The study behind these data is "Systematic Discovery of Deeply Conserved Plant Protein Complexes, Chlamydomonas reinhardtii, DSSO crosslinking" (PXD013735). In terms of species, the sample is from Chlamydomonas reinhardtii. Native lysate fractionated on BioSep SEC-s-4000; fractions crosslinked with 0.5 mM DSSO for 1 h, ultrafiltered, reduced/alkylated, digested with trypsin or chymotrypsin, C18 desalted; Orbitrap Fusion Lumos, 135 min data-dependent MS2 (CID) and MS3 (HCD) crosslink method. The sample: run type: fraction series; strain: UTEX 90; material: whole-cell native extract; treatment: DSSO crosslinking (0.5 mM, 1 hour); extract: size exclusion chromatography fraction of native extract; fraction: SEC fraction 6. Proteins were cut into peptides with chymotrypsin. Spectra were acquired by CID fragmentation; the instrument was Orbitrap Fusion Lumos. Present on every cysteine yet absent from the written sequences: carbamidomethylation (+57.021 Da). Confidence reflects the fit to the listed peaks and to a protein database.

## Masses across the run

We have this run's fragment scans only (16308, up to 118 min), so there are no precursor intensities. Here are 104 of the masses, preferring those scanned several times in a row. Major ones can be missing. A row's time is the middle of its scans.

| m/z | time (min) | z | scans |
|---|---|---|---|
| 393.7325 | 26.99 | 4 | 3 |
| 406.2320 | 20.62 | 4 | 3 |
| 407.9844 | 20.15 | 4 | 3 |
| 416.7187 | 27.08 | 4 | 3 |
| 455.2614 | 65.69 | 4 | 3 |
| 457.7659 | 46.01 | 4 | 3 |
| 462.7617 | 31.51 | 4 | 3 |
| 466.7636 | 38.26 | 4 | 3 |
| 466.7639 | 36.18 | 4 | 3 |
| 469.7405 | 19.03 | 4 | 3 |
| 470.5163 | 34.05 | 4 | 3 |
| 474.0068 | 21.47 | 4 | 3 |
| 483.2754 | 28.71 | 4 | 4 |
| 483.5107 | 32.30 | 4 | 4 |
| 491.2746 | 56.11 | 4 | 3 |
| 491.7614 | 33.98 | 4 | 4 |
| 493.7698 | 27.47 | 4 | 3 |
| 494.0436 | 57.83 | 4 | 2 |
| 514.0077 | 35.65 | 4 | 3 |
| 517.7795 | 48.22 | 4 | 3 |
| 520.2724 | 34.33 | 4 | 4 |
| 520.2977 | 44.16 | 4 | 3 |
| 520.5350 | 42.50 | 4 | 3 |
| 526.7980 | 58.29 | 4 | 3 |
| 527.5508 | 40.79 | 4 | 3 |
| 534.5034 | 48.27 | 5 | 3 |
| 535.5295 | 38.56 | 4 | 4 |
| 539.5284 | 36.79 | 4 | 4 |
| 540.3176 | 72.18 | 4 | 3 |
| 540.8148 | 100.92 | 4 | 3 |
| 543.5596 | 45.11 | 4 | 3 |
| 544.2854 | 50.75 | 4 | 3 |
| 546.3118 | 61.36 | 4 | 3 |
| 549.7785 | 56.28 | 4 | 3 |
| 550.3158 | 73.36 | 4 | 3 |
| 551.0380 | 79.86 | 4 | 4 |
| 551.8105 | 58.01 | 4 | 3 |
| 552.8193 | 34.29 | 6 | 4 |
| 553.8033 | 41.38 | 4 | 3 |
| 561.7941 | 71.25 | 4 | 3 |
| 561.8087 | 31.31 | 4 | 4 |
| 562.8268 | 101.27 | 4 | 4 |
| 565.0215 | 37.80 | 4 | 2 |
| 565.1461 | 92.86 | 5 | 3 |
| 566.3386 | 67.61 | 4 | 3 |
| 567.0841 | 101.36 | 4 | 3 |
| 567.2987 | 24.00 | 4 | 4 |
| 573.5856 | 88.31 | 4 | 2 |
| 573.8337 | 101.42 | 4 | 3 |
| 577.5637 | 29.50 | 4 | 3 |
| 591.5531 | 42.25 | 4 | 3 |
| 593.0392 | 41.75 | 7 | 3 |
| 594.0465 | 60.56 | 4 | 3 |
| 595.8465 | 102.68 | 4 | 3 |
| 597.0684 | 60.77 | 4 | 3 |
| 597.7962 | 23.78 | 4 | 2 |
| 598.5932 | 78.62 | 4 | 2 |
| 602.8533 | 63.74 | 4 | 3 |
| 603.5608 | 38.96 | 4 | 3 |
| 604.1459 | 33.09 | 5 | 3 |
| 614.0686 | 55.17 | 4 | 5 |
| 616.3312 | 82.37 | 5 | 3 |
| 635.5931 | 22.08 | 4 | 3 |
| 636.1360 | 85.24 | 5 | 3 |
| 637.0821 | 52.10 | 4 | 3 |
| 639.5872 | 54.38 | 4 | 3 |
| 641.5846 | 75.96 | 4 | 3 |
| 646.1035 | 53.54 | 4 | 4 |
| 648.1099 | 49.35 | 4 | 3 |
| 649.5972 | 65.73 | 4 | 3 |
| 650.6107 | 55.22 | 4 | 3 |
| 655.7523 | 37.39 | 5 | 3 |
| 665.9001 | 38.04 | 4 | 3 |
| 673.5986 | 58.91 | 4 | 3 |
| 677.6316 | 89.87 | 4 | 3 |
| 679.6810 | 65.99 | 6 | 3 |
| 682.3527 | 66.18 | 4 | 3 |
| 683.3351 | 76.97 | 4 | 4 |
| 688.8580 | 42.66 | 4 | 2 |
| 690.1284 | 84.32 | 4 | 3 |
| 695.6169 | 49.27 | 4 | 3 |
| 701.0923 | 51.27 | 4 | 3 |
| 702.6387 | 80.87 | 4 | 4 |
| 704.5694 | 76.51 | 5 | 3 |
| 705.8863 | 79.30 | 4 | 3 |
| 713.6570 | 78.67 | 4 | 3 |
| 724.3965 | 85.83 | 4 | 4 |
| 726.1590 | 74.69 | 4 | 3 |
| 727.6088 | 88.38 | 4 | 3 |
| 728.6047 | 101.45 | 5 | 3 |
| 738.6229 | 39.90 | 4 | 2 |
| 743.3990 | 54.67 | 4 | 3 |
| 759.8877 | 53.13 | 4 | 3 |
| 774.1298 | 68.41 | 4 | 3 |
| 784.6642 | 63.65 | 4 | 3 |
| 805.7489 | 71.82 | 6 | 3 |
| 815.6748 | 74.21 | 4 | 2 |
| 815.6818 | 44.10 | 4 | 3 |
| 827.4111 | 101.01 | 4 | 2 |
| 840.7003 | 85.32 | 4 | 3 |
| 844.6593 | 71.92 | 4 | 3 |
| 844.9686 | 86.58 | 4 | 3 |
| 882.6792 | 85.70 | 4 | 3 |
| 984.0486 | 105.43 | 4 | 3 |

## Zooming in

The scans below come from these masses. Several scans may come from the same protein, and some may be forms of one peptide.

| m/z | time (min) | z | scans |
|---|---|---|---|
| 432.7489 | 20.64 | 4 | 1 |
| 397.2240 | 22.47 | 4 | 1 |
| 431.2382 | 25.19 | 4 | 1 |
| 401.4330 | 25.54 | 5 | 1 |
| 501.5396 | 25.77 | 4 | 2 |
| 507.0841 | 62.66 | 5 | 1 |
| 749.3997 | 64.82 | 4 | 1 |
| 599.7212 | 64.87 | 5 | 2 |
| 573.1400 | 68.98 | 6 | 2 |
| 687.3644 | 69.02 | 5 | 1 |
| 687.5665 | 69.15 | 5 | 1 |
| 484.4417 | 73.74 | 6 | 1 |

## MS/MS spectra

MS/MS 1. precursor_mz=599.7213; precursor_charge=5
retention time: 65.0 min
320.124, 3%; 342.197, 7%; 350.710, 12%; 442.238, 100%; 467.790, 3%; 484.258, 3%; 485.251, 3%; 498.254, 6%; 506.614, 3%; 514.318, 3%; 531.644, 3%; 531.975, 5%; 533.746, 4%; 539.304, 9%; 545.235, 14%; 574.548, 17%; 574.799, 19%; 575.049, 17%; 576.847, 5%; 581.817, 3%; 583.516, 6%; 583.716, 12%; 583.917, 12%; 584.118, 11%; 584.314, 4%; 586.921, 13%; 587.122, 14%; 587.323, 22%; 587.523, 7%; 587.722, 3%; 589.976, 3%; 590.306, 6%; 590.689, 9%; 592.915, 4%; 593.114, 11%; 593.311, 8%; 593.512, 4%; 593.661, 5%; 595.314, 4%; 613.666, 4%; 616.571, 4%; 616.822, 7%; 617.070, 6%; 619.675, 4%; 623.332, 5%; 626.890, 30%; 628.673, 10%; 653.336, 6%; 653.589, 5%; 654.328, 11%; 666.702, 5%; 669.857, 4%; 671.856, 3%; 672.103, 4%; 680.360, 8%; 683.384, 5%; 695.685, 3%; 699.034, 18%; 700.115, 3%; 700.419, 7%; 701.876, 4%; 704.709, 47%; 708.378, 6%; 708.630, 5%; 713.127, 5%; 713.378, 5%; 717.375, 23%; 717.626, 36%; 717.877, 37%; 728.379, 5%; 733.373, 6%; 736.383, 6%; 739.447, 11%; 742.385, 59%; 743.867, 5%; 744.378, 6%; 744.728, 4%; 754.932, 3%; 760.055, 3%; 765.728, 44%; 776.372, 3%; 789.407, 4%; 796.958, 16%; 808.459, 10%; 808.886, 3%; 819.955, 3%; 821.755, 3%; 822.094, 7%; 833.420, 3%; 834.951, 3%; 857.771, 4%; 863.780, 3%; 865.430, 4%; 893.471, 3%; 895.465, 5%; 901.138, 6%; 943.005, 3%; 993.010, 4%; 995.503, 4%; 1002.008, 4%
Best candidate: KAGKFPAPINKNLEEM(ox)VLDTKCSIKF - 75%
Protein: Large ribosomal subunit protein uL1 (RPL10A, Q9SW75), if the peptide is right
Annotation: y7++ = 442.238, b19+++ = 704.709, y19+++ = 765.728, parent-CH4SO^5 13C2 = 587.323, parent-CH4SO^5 13C = 587.122, parent-CH4SO^5 = 586.921, b7++ = 350.710, y5 = 654.328, b17+++ = 628.673, y21+++ 13C = 822.094, parent-CH4SO^5 13C3 = 587.523, b7 = 700.419, b24+++ = 901.138, y18+++ = 733.373, b11++ = 576.847, y12++ = 743.867, b7-NH3 = 683.384, y20+++ = 789.407, y17+++ = 695.685, b5-H2O = 514.318, y21+++ = 821.755, b14++ = 754.932

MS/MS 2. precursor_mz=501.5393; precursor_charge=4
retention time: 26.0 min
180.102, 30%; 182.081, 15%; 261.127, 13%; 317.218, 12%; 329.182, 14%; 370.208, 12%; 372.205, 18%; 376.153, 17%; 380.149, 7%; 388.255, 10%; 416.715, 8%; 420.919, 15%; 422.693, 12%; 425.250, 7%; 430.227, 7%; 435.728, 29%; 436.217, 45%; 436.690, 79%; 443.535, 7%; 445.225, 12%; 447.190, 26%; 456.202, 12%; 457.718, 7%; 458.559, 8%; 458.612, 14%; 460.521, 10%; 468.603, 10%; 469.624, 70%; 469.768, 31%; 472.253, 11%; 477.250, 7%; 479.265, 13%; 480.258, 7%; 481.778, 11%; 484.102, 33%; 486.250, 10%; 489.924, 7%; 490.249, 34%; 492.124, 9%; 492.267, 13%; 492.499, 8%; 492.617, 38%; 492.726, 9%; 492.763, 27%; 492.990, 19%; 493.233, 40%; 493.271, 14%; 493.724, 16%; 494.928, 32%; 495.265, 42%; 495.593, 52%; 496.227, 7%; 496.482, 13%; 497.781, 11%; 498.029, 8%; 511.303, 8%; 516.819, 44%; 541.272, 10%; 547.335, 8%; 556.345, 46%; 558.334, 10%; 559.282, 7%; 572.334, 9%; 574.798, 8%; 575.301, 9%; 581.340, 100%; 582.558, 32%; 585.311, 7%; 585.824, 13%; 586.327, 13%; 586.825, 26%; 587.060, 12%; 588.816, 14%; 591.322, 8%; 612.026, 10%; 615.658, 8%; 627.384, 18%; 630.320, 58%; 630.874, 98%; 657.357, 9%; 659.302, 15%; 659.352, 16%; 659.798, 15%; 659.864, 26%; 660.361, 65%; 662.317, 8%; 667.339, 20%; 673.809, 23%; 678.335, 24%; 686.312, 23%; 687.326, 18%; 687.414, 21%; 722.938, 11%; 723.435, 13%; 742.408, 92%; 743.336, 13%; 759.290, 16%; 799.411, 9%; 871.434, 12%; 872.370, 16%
Best candidate: RESVSALVEGAKTKPRKF - 90%
Protein: Large ribosomal subunit protein uL1 (RPL10A, Q9SW75)
Annotation: y10++ = 581.340, y11++ = 630.874, b6 = 630.320, y9++ = 516.819, y12++ = 687.414, b7++ = 372.205, y11+++ = 420.919, y12+++ = 458.612, y13++ 13C = 723.435, b4 = 472.253, y13++ = 722.938, b5-H2O = 541.272, y10-H2O++ = 572.334, y4 = 547.335, y14+++ = 511.303, b5 = 559.282

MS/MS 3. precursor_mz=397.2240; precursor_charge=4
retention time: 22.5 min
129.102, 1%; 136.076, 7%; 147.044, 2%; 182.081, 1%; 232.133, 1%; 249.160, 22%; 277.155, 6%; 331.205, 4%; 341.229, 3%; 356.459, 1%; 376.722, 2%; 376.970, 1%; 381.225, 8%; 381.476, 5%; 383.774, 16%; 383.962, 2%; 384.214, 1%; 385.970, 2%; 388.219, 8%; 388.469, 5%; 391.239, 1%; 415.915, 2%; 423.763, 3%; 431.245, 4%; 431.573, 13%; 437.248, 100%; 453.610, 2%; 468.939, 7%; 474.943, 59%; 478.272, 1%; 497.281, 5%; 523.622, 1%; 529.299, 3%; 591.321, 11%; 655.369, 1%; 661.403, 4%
Best candidate: YIKSTM(ox)GKPIRIY - 99%
Protein: Large ribosomal subunit protein uL1 (RPL10A, Q9SW75)
Annotation: y11+++ = 437.248, y12+++ = 474.943, a2 = 249.160, y10++ = 591.321, parent-CH4SO++++ = 381.225, b3-NH3 = 388.219, Y immonium = 136.076, b12+++ = 468.939, b2 = 277.155, parent-CH4SO++++ 13C = 381.476, y8++ = 497.281, b11+++ = 431.245, y5 = 661.403, y5++ = 331.205, y7++ = 423.763, parent+++ = 529.299, y12++++ = 356.459, y1 = 182.081, y11++ = 655.369

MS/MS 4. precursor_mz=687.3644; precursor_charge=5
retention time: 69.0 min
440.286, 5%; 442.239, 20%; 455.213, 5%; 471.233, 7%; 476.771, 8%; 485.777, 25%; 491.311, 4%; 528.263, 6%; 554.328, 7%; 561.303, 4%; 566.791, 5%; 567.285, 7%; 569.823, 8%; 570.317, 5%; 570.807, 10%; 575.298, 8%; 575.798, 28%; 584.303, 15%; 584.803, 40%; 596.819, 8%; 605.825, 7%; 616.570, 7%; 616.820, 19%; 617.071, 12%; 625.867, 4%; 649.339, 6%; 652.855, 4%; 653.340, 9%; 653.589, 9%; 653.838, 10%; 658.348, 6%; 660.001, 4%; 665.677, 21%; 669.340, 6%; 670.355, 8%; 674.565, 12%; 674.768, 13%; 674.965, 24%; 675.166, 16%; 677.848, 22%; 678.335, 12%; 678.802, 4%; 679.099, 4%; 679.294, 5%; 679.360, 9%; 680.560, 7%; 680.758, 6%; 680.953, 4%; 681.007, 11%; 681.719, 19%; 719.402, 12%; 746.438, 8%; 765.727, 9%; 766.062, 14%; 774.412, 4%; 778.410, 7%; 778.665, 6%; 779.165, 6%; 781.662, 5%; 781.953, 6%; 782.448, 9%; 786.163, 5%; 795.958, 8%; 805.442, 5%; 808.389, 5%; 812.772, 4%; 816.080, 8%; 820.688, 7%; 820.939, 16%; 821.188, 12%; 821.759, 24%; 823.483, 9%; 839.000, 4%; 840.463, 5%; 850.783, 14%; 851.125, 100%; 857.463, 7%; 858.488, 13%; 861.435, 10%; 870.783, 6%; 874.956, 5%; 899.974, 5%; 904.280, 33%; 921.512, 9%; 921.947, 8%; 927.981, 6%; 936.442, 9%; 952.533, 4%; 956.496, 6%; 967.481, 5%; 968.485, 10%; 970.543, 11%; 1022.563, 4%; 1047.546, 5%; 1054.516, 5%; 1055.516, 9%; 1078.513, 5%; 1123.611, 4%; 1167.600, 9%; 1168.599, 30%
Best candidate: GPGLNKAGKFPAPINKNLEEM(ox)VLDTKCSIKF - 60%
Protein: Large ribosomal subunit protein uL1 (RPL10A, Q9SW75), if the peptide is right
Annotation: b10++ = 485.777, y21+++ = 821.759, parent-CH4SO^5 13C2 = 674.965, y7++ = 442.239, parent-CH4SO^5 13C3 = 675.166, y19+++ 13C = 766.062, b24+++ = 850.783, parent-CH4SO^5 13C = 674.768, parent-CH4SO^5 = 674.565, b10 = 970.543, y19+++ = 765.727, b9 = 823.483, b16++ = 795.958, b12++ = 569.823, y15++ = 921.947, y10-H2O++ = 596.819, b10-H2O++ = 476.771, y10++ = 605.825, y22+++ = 870.783, y13++ = 808.389, b10-H2O = 952.533, b12-NH3++ = 561.303

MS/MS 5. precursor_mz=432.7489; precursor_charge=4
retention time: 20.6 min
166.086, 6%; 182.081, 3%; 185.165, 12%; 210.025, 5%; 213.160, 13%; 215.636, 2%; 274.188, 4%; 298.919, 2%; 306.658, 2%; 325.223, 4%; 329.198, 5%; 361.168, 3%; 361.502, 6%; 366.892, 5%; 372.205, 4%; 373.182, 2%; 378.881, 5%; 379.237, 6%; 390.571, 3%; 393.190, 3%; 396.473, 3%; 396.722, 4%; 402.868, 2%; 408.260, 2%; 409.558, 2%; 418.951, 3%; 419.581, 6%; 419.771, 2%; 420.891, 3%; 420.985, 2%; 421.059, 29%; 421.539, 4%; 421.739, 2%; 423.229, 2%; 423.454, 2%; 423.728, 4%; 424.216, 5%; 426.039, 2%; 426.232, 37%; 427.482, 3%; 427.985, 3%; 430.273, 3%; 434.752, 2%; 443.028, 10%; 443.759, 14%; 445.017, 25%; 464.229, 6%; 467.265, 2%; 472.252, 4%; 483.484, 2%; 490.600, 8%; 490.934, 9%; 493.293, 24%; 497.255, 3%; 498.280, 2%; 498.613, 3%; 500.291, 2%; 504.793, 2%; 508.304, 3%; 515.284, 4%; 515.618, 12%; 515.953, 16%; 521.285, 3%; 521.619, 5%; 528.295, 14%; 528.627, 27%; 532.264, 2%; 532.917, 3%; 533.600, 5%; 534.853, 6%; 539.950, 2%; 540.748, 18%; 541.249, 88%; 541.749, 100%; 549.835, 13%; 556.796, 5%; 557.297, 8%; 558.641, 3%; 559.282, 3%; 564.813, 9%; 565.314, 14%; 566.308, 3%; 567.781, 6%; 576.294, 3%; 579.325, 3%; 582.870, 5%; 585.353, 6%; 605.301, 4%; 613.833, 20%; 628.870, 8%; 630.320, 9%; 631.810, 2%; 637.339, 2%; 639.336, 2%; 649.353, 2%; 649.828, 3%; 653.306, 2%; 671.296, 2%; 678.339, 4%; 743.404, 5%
Compared with scan 2, the neutral mass is about 275.16 Da lighter. Shared peaks include scan 2's b4, b5, b6 and b7++. Shifted by that mass, divided by the ion's charge: that scan's y9++ to 379.237 (y7++ here), y10++ to 443.759 (y8++ here), y11++ to 493.293 (y9++ here), y11+++ to 329.198 (y9+++ here), y12++ to 549.835 (y10++ here).
Best candidate: RESVSALVEGAKTKPR - 90%
Protein: Large ribosomal subunit protein uL1 (RPL10A, Q9SW75)
Annotation: y9++ = 493.293, y8++ = 443.759, y10++ = 549.835, b6 = 630.320, y12++ = 628.870, y7++ = 379.237, y12+++ = 419.581, y11++ = 585.353, y9+++ = 329.198, y10+++ = 366.892, b7 = 743.404, b4 = 472.252, b7++ = 372.205, b5 = 559.282, y11+++ = 390.571, b3 = 373.182, b8++ = 421.739, b6-H2O++ = 306.658, y8-H2O++ = 434.752

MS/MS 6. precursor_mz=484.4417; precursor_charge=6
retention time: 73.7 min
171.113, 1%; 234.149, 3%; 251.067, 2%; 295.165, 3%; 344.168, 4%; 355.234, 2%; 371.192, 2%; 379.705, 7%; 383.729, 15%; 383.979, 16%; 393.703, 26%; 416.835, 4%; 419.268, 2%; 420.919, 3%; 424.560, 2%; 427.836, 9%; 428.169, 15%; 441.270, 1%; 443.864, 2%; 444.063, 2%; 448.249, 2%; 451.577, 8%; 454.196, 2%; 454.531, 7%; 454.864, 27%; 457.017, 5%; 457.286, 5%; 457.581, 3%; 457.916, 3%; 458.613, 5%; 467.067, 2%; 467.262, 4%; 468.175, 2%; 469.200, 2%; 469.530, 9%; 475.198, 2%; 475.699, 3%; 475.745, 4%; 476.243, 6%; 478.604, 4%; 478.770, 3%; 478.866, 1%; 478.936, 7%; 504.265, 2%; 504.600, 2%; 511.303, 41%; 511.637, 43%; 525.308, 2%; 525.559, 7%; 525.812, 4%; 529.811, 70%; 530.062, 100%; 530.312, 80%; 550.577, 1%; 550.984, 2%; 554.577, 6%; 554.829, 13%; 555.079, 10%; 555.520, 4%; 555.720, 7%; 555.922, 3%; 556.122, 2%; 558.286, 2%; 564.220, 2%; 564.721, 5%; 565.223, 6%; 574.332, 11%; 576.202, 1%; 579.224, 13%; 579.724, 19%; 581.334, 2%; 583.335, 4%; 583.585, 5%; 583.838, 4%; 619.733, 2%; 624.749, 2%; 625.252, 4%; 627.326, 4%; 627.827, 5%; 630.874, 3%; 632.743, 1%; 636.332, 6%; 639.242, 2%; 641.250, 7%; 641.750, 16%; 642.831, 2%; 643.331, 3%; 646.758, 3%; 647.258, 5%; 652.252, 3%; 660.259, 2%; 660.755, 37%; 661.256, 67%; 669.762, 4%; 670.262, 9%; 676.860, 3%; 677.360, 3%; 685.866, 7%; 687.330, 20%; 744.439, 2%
Against scan 2, this peptide measures about 898.48 Da heavier. Recurring here: scan 2's y11++, y11+++, y12+++ and y14+++.
Best candidate: (ac)-SKISNDVLRESVSALVEGAKTKPRKF - 80%; or SK(ac)ISNDVLRESVSALVEGAKTKPRKF - 10%
Protein: Large ribosomal subunit protein uL1 (RPL10A, Q9SW75)
Annotation for the first candidate: y4-NH3 = 530.312, y14+++ 13C = 511.637, y14+++ = 511.303, b7++ = 393.703, b6 = 687.330, b12++ = 685.866, b11++ = 636.332, y12+++ = 458.613, b11-H2O++ 13C = 627.827, b11-H2O++ = 627.326, b6++ = 344.168, b12-NH3++ = 677.360, b12+++ 13C = 457.916, y11++ = 630.874, b12-H2O++ = 676.860, b12+++ = 457.581, y11+++ = 420.919, b11+++ = 424.560

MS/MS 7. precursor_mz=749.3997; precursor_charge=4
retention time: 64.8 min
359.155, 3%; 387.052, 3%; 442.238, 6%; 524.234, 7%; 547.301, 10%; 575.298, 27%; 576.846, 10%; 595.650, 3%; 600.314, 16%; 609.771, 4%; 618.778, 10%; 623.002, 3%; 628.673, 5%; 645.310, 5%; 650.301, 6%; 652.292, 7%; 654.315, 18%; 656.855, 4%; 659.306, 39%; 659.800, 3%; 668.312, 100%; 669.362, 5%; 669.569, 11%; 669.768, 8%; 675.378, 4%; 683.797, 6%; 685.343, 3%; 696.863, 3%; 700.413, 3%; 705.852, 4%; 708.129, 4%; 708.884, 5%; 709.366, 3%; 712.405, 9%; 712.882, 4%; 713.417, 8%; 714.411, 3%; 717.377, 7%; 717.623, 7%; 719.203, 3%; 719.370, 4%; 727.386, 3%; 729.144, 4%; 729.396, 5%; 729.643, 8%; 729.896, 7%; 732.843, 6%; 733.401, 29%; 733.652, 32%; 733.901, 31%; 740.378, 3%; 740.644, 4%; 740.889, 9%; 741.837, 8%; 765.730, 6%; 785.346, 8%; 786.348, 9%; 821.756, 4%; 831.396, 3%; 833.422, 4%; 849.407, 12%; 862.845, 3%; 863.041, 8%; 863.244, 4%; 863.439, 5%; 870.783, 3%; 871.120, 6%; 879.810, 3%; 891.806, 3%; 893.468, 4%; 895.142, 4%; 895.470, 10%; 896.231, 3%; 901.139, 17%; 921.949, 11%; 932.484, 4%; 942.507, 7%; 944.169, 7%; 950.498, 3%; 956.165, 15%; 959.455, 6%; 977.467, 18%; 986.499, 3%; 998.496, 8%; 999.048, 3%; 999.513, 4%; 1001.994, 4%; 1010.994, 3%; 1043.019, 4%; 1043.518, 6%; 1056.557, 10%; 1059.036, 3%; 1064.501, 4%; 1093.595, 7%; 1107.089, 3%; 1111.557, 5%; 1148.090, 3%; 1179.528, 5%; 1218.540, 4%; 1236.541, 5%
Best candidate: KAGKFPAPINKNLEEM(ox)VLDTKCSIKF - 99%
Protein: Large ribosomal subunit protein uL1 (RPL10A, Q9SW75)
Annotation: parent-CH4SO++++ 13C = 733.652, parent-CH4SO++++ 13C2 = 733.901, parent-CH4SO++++ = 733.401, b24+++ = 901.139, y25+++ = 956.165, y15++ = 921.949, b19++ = 1056.557, b11++ = 576.846, y8 = 998.496, y25++++ = 717.377, b17++ = 942.507, y25++++ 13C = 717.623, y17++ 13C = 1043.518, y7++ = 442.238, y22+++ 13C = 871.120, y19+++ = 765.730, b17+++ = 628.673, b23+++ = 863.439, y21+++ = 821.756, y17++ = 1043.019, y24+++ = 932.484, b18++ = 999.048, b7 = 700.413, y22+++ = 870.783, b16+++ = 595.650, y19++ = 1148.090, b20++ = 1107.089

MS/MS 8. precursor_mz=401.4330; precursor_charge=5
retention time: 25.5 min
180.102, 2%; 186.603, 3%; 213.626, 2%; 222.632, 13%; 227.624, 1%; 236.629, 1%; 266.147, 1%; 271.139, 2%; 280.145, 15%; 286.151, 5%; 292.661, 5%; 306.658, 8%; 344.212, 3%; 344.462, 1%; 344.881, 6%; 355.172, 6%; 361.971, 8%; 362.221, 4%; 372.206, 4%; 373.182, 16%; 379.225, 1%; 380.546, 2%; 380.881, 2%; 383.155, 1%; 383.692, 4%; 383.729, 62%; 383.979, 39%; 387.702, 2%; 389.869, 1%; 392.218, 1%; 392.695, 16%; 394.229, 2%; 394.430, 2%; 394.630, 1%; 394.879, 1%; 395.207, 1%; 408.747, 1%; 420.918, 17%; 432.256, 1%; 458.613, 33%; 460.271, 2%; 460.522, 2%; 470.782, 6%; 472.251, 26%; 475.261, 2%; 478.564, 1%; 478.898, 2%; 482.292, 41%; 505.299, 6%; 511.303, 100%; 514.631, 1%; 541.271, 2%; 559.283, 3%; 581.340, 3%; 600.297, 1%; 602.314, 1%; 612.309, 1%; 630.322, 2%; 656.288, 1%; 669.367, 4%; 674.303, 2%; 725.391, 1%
The same neutral mass as scan 2, in a different charge state and at about the same time. The peaks in common include that scan's b4, b5, b6, b7++, y10++, y11+++, y12+++ and y14+++.
Best candidate: RESVSALVEGAKTKPRKF - 90%
Protein: Large ribosomal subunit protein uL1 (RPL10A, Q9SW75)
Annotation: y14+++ = 511.303, y13+++ = 482.292, y12+++ = 458.613, b4 = 472.251, y11+++ = 420.918, b3 = 373.182, b5++ = 280.145, b6-H2O++ = 306.658, b3-H2O = 355.172, y9+++ = 344.881, b2 = 286.151, b7++ = 372.206, y10++ = 581.340, b5 = 559.283, b5-H2O = 541.271, b5-H2O++ = 271.139, b6 = 630.322, b7-H2O = 725.391, b4-H2O++ = 227.624, b6-H2O = 612.309, b4++ = 236.629

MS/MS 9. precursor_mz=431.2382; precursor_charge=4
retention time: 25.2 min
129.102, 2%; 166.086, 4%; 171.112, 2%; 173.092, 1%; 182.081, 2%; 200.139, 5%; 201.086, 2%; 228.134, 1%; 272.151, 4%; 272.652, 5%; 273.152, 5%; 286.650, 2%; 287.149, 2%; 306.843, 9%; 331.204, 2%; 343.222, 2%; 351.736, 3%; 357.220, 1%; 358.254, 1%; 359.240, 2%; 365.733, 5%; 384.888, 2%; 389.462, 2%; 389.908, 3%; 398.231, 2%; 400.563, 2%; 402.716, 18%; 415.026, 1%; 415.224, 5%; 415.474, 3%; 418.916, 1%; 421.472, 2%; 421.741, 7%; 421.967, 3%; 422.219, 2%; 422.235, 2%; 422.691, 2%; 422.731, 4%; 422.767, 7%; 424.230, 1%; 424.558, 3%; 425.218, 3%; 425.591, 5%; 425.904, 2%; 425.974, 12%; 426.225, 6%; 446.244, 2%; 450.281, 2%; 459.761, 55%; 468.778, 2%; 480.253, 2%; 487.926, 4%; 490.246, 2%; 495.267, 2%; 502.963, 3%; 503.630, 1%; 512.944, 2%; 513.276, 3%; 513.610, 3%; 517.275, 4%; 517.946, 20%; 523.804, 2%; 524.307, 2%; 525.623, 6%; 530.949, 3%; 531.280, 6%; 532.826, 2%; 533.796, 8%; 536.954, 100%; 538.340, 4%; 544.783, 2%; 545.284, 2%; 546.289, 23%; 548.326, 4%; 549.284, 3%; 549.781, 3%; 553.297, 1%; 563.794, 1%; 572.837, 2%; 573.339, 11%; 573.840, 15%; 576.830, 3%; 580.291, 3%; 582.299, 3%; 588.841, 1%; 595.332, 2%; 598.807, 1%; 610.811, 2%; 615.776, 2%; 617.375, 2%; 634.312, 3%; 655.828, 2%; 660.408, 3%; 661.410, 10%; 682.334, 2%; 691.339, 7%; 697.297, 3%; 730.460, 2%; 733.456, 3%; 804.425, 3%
Best candidate: IGLKNYDPQKDKRF - 99%
Protein: Large ribosomal subunit protein uL1 (RPL10A, Q9SW75)
Annotation: y13+++ = 536.954, y7++ = 459.761, y12+++ = 517.946, b7++ = 402.716, y7+++ = 306.843, y1 = 166.086, y8++ = 517.275, b7 = 804.425, y11+++ = 480.253, y10++ = 655.828, y3 = 450.281, b2 = 171.112, y9++ = 598.807

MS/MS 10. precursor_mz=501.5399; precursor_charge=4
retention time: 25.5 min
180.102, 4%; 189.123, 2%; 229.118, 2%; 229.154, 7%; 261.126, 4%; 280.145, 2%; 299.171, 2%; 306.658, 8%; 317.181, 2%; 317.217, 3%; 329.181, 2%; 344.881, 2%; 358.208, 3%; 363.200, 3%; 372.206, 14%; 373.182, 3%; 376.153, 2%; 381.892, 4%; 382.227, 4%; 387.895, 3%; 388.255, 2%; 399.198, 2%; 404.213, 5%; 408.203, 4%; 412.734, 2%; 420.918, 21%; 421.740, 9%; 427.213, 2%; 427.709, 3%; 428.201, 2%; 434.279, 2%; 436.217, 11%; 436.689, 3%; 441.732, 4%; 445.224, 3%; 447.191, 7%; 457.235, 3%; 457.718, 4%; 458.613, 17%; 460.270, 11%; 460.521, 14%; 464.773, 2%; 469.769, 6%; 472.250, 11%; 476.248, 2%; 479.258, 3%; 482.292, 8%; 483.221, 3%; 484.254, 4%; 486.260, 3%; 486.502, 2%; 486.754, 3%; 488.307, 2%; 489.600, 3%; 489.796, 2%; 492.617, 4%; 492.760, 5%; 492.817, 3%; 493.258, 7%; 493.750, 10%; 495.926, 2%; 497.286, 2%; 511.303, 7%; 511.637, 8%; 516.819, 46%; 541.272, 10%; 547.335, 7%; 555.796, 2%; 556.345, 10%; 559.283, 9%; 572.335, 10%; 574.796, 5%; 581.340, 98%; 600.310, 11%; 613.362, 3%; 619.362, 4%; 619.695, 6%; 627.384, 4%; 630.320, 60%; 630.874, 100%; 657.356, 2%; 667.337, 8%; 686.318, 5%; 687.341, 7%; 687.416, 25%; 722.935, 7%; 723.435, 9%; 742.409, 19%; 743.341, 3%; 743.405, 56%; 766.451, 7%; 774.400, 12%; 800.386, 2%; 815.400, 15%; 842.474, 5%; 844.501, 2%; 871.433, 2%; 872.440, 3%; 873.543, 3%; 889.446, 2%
The same neutral mass as scan 8, at another charge and at about the same time. Recurring here: scan 8's b6, b7++, y9+++, y10++, y11+++, y12+++, y13+++ and y14+++.
Best candidate: RESVSALVEGAKTKPRKF - 99%
Protein: Large ribosomal subunit protein uL1 (RPL10A, Q9SW75)
Annotation: y11++ = 630.874, y10++ = 581.340, b6 = 630.320, b7 = 743.405, y9++ = 516.819, y12++ = 687.416, y11+++ = 420.918, y12+++ = 458.613, b7++ = 372.206, b4 = 472.250, b5-H2O = 541.272, y10-H2O++ = 572.335, b8++ = 421.740, b5 = 559.283, y13++ 13C = 723.435, b6-H2O++ = 306.658, y13+++ = 482.292, y14+++ 13C = 511.637, y4 = 547.335, y13++ = 722.935, y14++ = 766.451, y14+++ = 511.303, b8 = 842.474, y10+++ = 387.895, b7-H2O++ = 363.200, b3 = 373.182, b9++ = 486.260, GAKT internal = 358.208, b17+++ = 613.362, y9+++ = 344.881, y8++ = 488.307, b5++ = 280.145, b8-H2O++ = 412.734, VE internal = 229.118, parent-NH3++++ = 497.286

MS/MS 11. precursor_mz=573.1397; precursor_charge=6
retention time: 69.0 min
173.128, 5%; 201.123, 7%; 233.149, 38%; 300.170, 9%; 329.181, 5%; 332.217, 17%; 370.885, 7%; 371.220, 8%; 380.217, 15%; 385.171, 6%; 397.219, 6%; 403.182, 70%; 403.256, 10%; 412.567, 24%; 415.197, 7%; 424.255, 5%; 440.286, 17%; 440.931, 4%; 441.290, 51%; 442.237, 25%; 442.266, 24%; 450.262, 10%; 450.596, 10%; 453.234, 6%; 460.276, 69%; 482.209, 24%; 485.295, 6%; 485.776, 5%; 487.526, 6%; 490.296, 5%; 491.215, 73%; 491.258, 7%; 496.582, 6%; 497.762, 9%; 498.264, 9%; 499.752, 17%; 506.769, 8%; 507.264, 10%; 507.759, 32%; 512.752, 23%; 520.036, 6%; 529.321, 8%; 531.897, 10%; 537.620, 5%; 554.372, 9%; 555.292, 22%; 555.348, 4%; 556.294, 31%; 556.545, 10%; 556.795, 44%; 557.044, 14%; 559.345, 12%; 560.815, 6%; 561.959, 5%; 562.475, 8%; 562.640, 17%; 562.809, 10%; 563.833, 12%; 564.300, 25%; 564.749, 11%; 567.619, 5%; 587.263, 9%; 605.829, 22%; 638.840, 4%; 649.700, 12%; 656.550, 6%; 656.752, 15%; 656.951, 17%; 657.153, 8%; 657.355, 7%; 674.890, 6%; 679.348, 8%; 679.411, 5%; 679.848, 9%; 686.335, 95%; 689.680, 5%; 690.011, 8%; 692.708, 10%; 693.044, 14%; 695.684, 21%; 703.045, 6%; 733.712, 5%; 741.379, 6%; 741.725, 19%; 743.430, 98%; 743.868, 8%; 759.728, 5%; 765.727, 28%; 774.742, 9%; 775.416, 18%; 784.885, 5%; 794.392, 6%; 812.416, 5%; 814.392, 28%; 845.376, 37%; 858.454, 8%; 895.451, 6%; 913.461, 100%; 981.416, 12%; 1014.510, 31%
Best candidate: GPGLNKAGKFPAPINKNLEEM(ox)VLDTKCSIKF via the M+1 peak - 75%
Protein: Large ribosomal subunit protein uL1 (RPL10A, Q9SW75), if the peptide is right
Annotation: y9++ 13C = 556.795, y9++ = 556.294, y19+++ = 765.727, y7++ = 442.237, b13+++ = 412.567, y10++ = 605.829, y17+++ = 695.684, b21+++ = 741.725, y8++ = 499.752, b12+++ = 380.217, b20+++ 13C = 693.044, b19+++ = 649.700, b14+++ 13C = 450.596, b20+++ = 692.708, b14+++ = 450.262, y11++ 13C = 679.848, b22+++ = 774.742, y11++ = 679.348, y12++ = 743.868, b12-H2O++ = 560.815, y11+++ = 453.234, b14++ = 674.890, b10++ = 485.776

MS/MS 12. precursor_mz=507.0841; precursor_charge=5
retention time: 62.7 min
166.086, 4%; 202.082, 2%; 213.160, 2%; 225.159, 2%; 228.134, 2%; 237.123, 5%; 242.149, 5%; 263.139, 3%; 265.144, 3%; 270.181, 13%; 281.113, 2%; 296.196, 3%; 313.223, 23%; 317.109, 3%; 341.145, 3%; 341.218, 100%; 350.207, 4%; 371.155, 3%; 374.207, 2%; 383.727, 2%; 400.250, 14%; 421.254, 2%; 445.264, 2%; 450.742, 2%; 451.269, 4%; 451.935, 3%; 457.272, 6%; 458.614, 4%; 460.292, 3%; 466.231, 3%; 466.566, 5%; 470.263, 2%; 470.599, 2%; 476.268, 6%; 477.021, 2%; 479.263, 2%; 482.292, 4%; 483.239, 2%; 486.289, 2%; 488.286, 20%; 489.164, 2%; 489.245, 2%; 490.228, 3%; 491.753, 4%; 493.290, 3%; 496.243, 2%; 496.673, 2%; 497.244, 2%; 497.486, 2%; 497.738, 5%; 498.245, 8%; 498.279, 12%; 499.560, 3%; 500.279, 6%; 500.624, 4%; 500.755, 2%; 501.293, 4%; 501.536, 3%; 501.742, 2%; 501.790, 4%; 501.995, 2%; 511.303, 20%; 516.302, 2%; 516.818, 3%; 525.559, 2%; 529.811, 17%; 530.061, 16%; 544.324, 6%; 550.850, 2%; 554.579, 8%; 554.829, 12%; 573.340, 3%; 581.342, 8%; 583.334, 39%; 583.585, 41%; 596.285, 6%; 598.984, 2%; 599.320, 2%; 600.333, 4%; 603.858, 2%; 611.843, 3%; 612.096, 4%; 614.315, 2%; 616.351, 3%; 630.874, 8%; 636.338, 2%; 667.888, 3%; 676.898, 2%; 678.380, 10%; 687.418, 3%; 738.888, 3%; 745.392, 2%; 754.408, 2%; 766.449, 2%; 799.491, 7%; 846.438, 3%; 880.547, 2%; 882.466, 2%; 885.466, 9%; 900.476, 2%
Compared with scan 10, this peptide measures about 528.25 Da heavier. Recurring here: scan 10's y9++, y10++, y11++, y12++, y12+++, y13+++, y14++ and y14+++. Moved by the same mass, divided by the ion's charge: that scan's b7++ to 636.338 (b12++ here).
Best candidate: SNDVLRESVSALVEGAKTKPRKF - 90%
Protein: Large ribosomal subunit protein uL1 (RPL10A, Q9SW75)
Annotation: y14+++ = 511.303, y10++ = 581.342, y11++ = 630.874, y15+++ = 544.324, y13+++ = 482.292, y12+++ = 458.614, b9-H2O++ = 491.753, y1 = 166.086, y12++ = 687.418, y9++ = 516.818, b3 = 317.109, y16+++ = 573.340, y17+++ = 616.351, b2 = 202.082, y14++ = 766.449, b9++ = 500.755, b12++ = 636.338

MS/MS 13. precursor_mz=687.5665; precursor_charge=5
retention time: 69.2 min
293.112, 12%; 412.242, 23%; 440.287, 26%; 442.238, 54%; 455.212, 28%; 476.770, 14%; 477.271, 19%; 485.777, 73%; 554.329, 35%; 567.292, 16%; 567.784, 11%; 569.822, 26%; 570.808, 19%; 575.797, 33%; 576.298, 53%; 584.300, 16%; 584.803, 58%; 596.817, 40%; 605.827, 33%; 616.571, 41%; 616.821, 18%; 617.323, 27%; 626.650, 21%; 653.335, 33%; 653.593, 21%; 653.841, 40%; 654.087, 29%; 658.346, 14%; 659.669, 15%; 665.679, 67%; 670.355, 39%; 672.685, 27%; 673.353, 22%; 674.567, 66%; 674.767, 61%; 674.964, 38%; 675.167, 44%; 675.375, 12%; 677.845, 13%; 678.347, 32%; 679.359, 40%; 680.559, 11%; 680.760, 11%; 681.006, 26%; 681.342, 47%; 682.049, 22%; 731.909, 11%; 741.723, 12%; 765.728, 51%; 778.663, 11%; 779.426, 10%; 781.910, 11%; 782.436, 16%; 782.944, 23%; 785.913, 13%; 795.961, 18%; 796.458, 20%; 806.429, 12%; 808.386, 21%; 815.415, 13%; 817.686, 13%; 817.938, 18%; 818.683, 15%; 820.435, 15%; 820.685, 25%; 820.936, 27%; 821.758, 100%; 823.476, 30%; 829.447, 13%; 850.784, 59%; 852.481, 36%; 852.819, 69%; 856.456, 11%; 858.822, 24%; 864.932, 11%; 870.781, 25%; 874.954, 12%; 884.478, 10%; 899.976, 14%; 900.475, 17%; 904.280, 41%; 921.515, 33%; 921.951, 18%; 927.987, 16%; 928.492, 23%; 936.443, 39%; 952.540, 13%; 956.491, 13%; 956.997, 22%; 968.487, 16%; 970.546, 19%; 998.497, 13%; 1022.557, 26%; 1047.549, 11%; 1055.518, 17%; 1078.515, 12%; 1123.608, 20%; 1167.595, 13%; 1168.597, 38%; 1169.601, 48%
Best candidate: GPGLNKAGKFPAPINKNLEEM(ox)VLDTKCSIKF via the M+1 peak - 90%
Protein: Large ribosomal subunit protein uL1 (RPL10A, Q9SW75)
Annotation: y21+++ = 821.758, b10++ = 485.777, parent-CH4SO^5 = 674.567, parent-CH4SO^5 13C = 674.767, b24+++ = 850.784, y7++ = 442.238, y19+++ = 765.728, parent-CH4SO^5 13C3 = 675.167, y10-H2O++ = 596.817, parent-CH4SO^5 13C2 = 674.964, y10++ = 605.827, b9 = 823.476, b12++ = 569.822, y22+++ = 870.781, b9++ = 412.242, y13++ = 808.386, b16++ 13C = 796.458, y4-NH3 = 477.271, b10 = 970.546, b16++ = 795.961, y15++ = 921.951, b10-H2O++ = 476.770, b10-H2O = 952.540, y8 = 998.497, b21+++ = 741.723, b15++ = 731.909, y14++ = 864.932

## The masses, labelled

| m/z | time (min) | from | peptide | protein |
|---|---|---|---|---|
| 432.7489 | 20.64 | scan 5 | RESVSALVEGAKTKPR | RPL10A |
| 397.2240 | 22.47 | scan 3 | YIKSTM(ox)GKPIRIY | RPL10A |
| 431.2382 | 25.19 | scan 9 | IGLKNYDPQKDKRF | RPL10A |
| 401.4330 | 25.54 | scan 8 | RESVSALVEGAKTKPRKF | RPL10A |
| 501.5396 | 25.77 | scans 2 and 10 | RESVSALVEGAKTKPRKF | RPL10A |
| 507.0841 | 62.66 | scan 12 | SNDVLRESVSALVEGAKTKPRKF | RPL10A |
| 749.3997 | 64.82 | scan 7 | KAGKFPAPINKNLEEM(ox)VLDTKCSIKF | RPL10A |
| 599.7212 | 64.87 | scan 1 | KAGKFPAPINKNLEEM(ox)VLDTKCSIKF (uncertain) | RPL10A, if the peptide is right |
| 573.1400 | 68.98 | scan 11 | GPGLNKAGKFPAPINKNLEEM(ox)VLDTKCSIKF via the M+1 peak (uncertain) | RPL10A, if the peptide is right |
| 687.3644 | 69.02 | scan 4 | GPGLNKAGKFPAPINKNLEEM(ox)VLDTKCSIKF (uncertain) | RPL10A, if the peptide is right |
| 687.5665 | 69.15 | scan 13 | GPGLNKAGKFPAPINKNLEEM(ox)VLDTKCSIKF via the M+1 peak | RPL10A |
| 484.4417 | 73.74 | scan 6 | (ac)-SKISNDVLRESVSALVEGAKTKPRKF (site uncertain) | RPL10A |

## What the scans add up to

- Scans 2, 3, 5, 6, 7, 8, 9, 10, 12 and 13: 8 peptides of Large ribosomal subunit protein uL1 (RPL10A, Q9SW75). These scans cover residues 2-27, 35-48, 123-153 and 201-213 of its 213 residues. Scans 1, 4 and 11 may belong here too.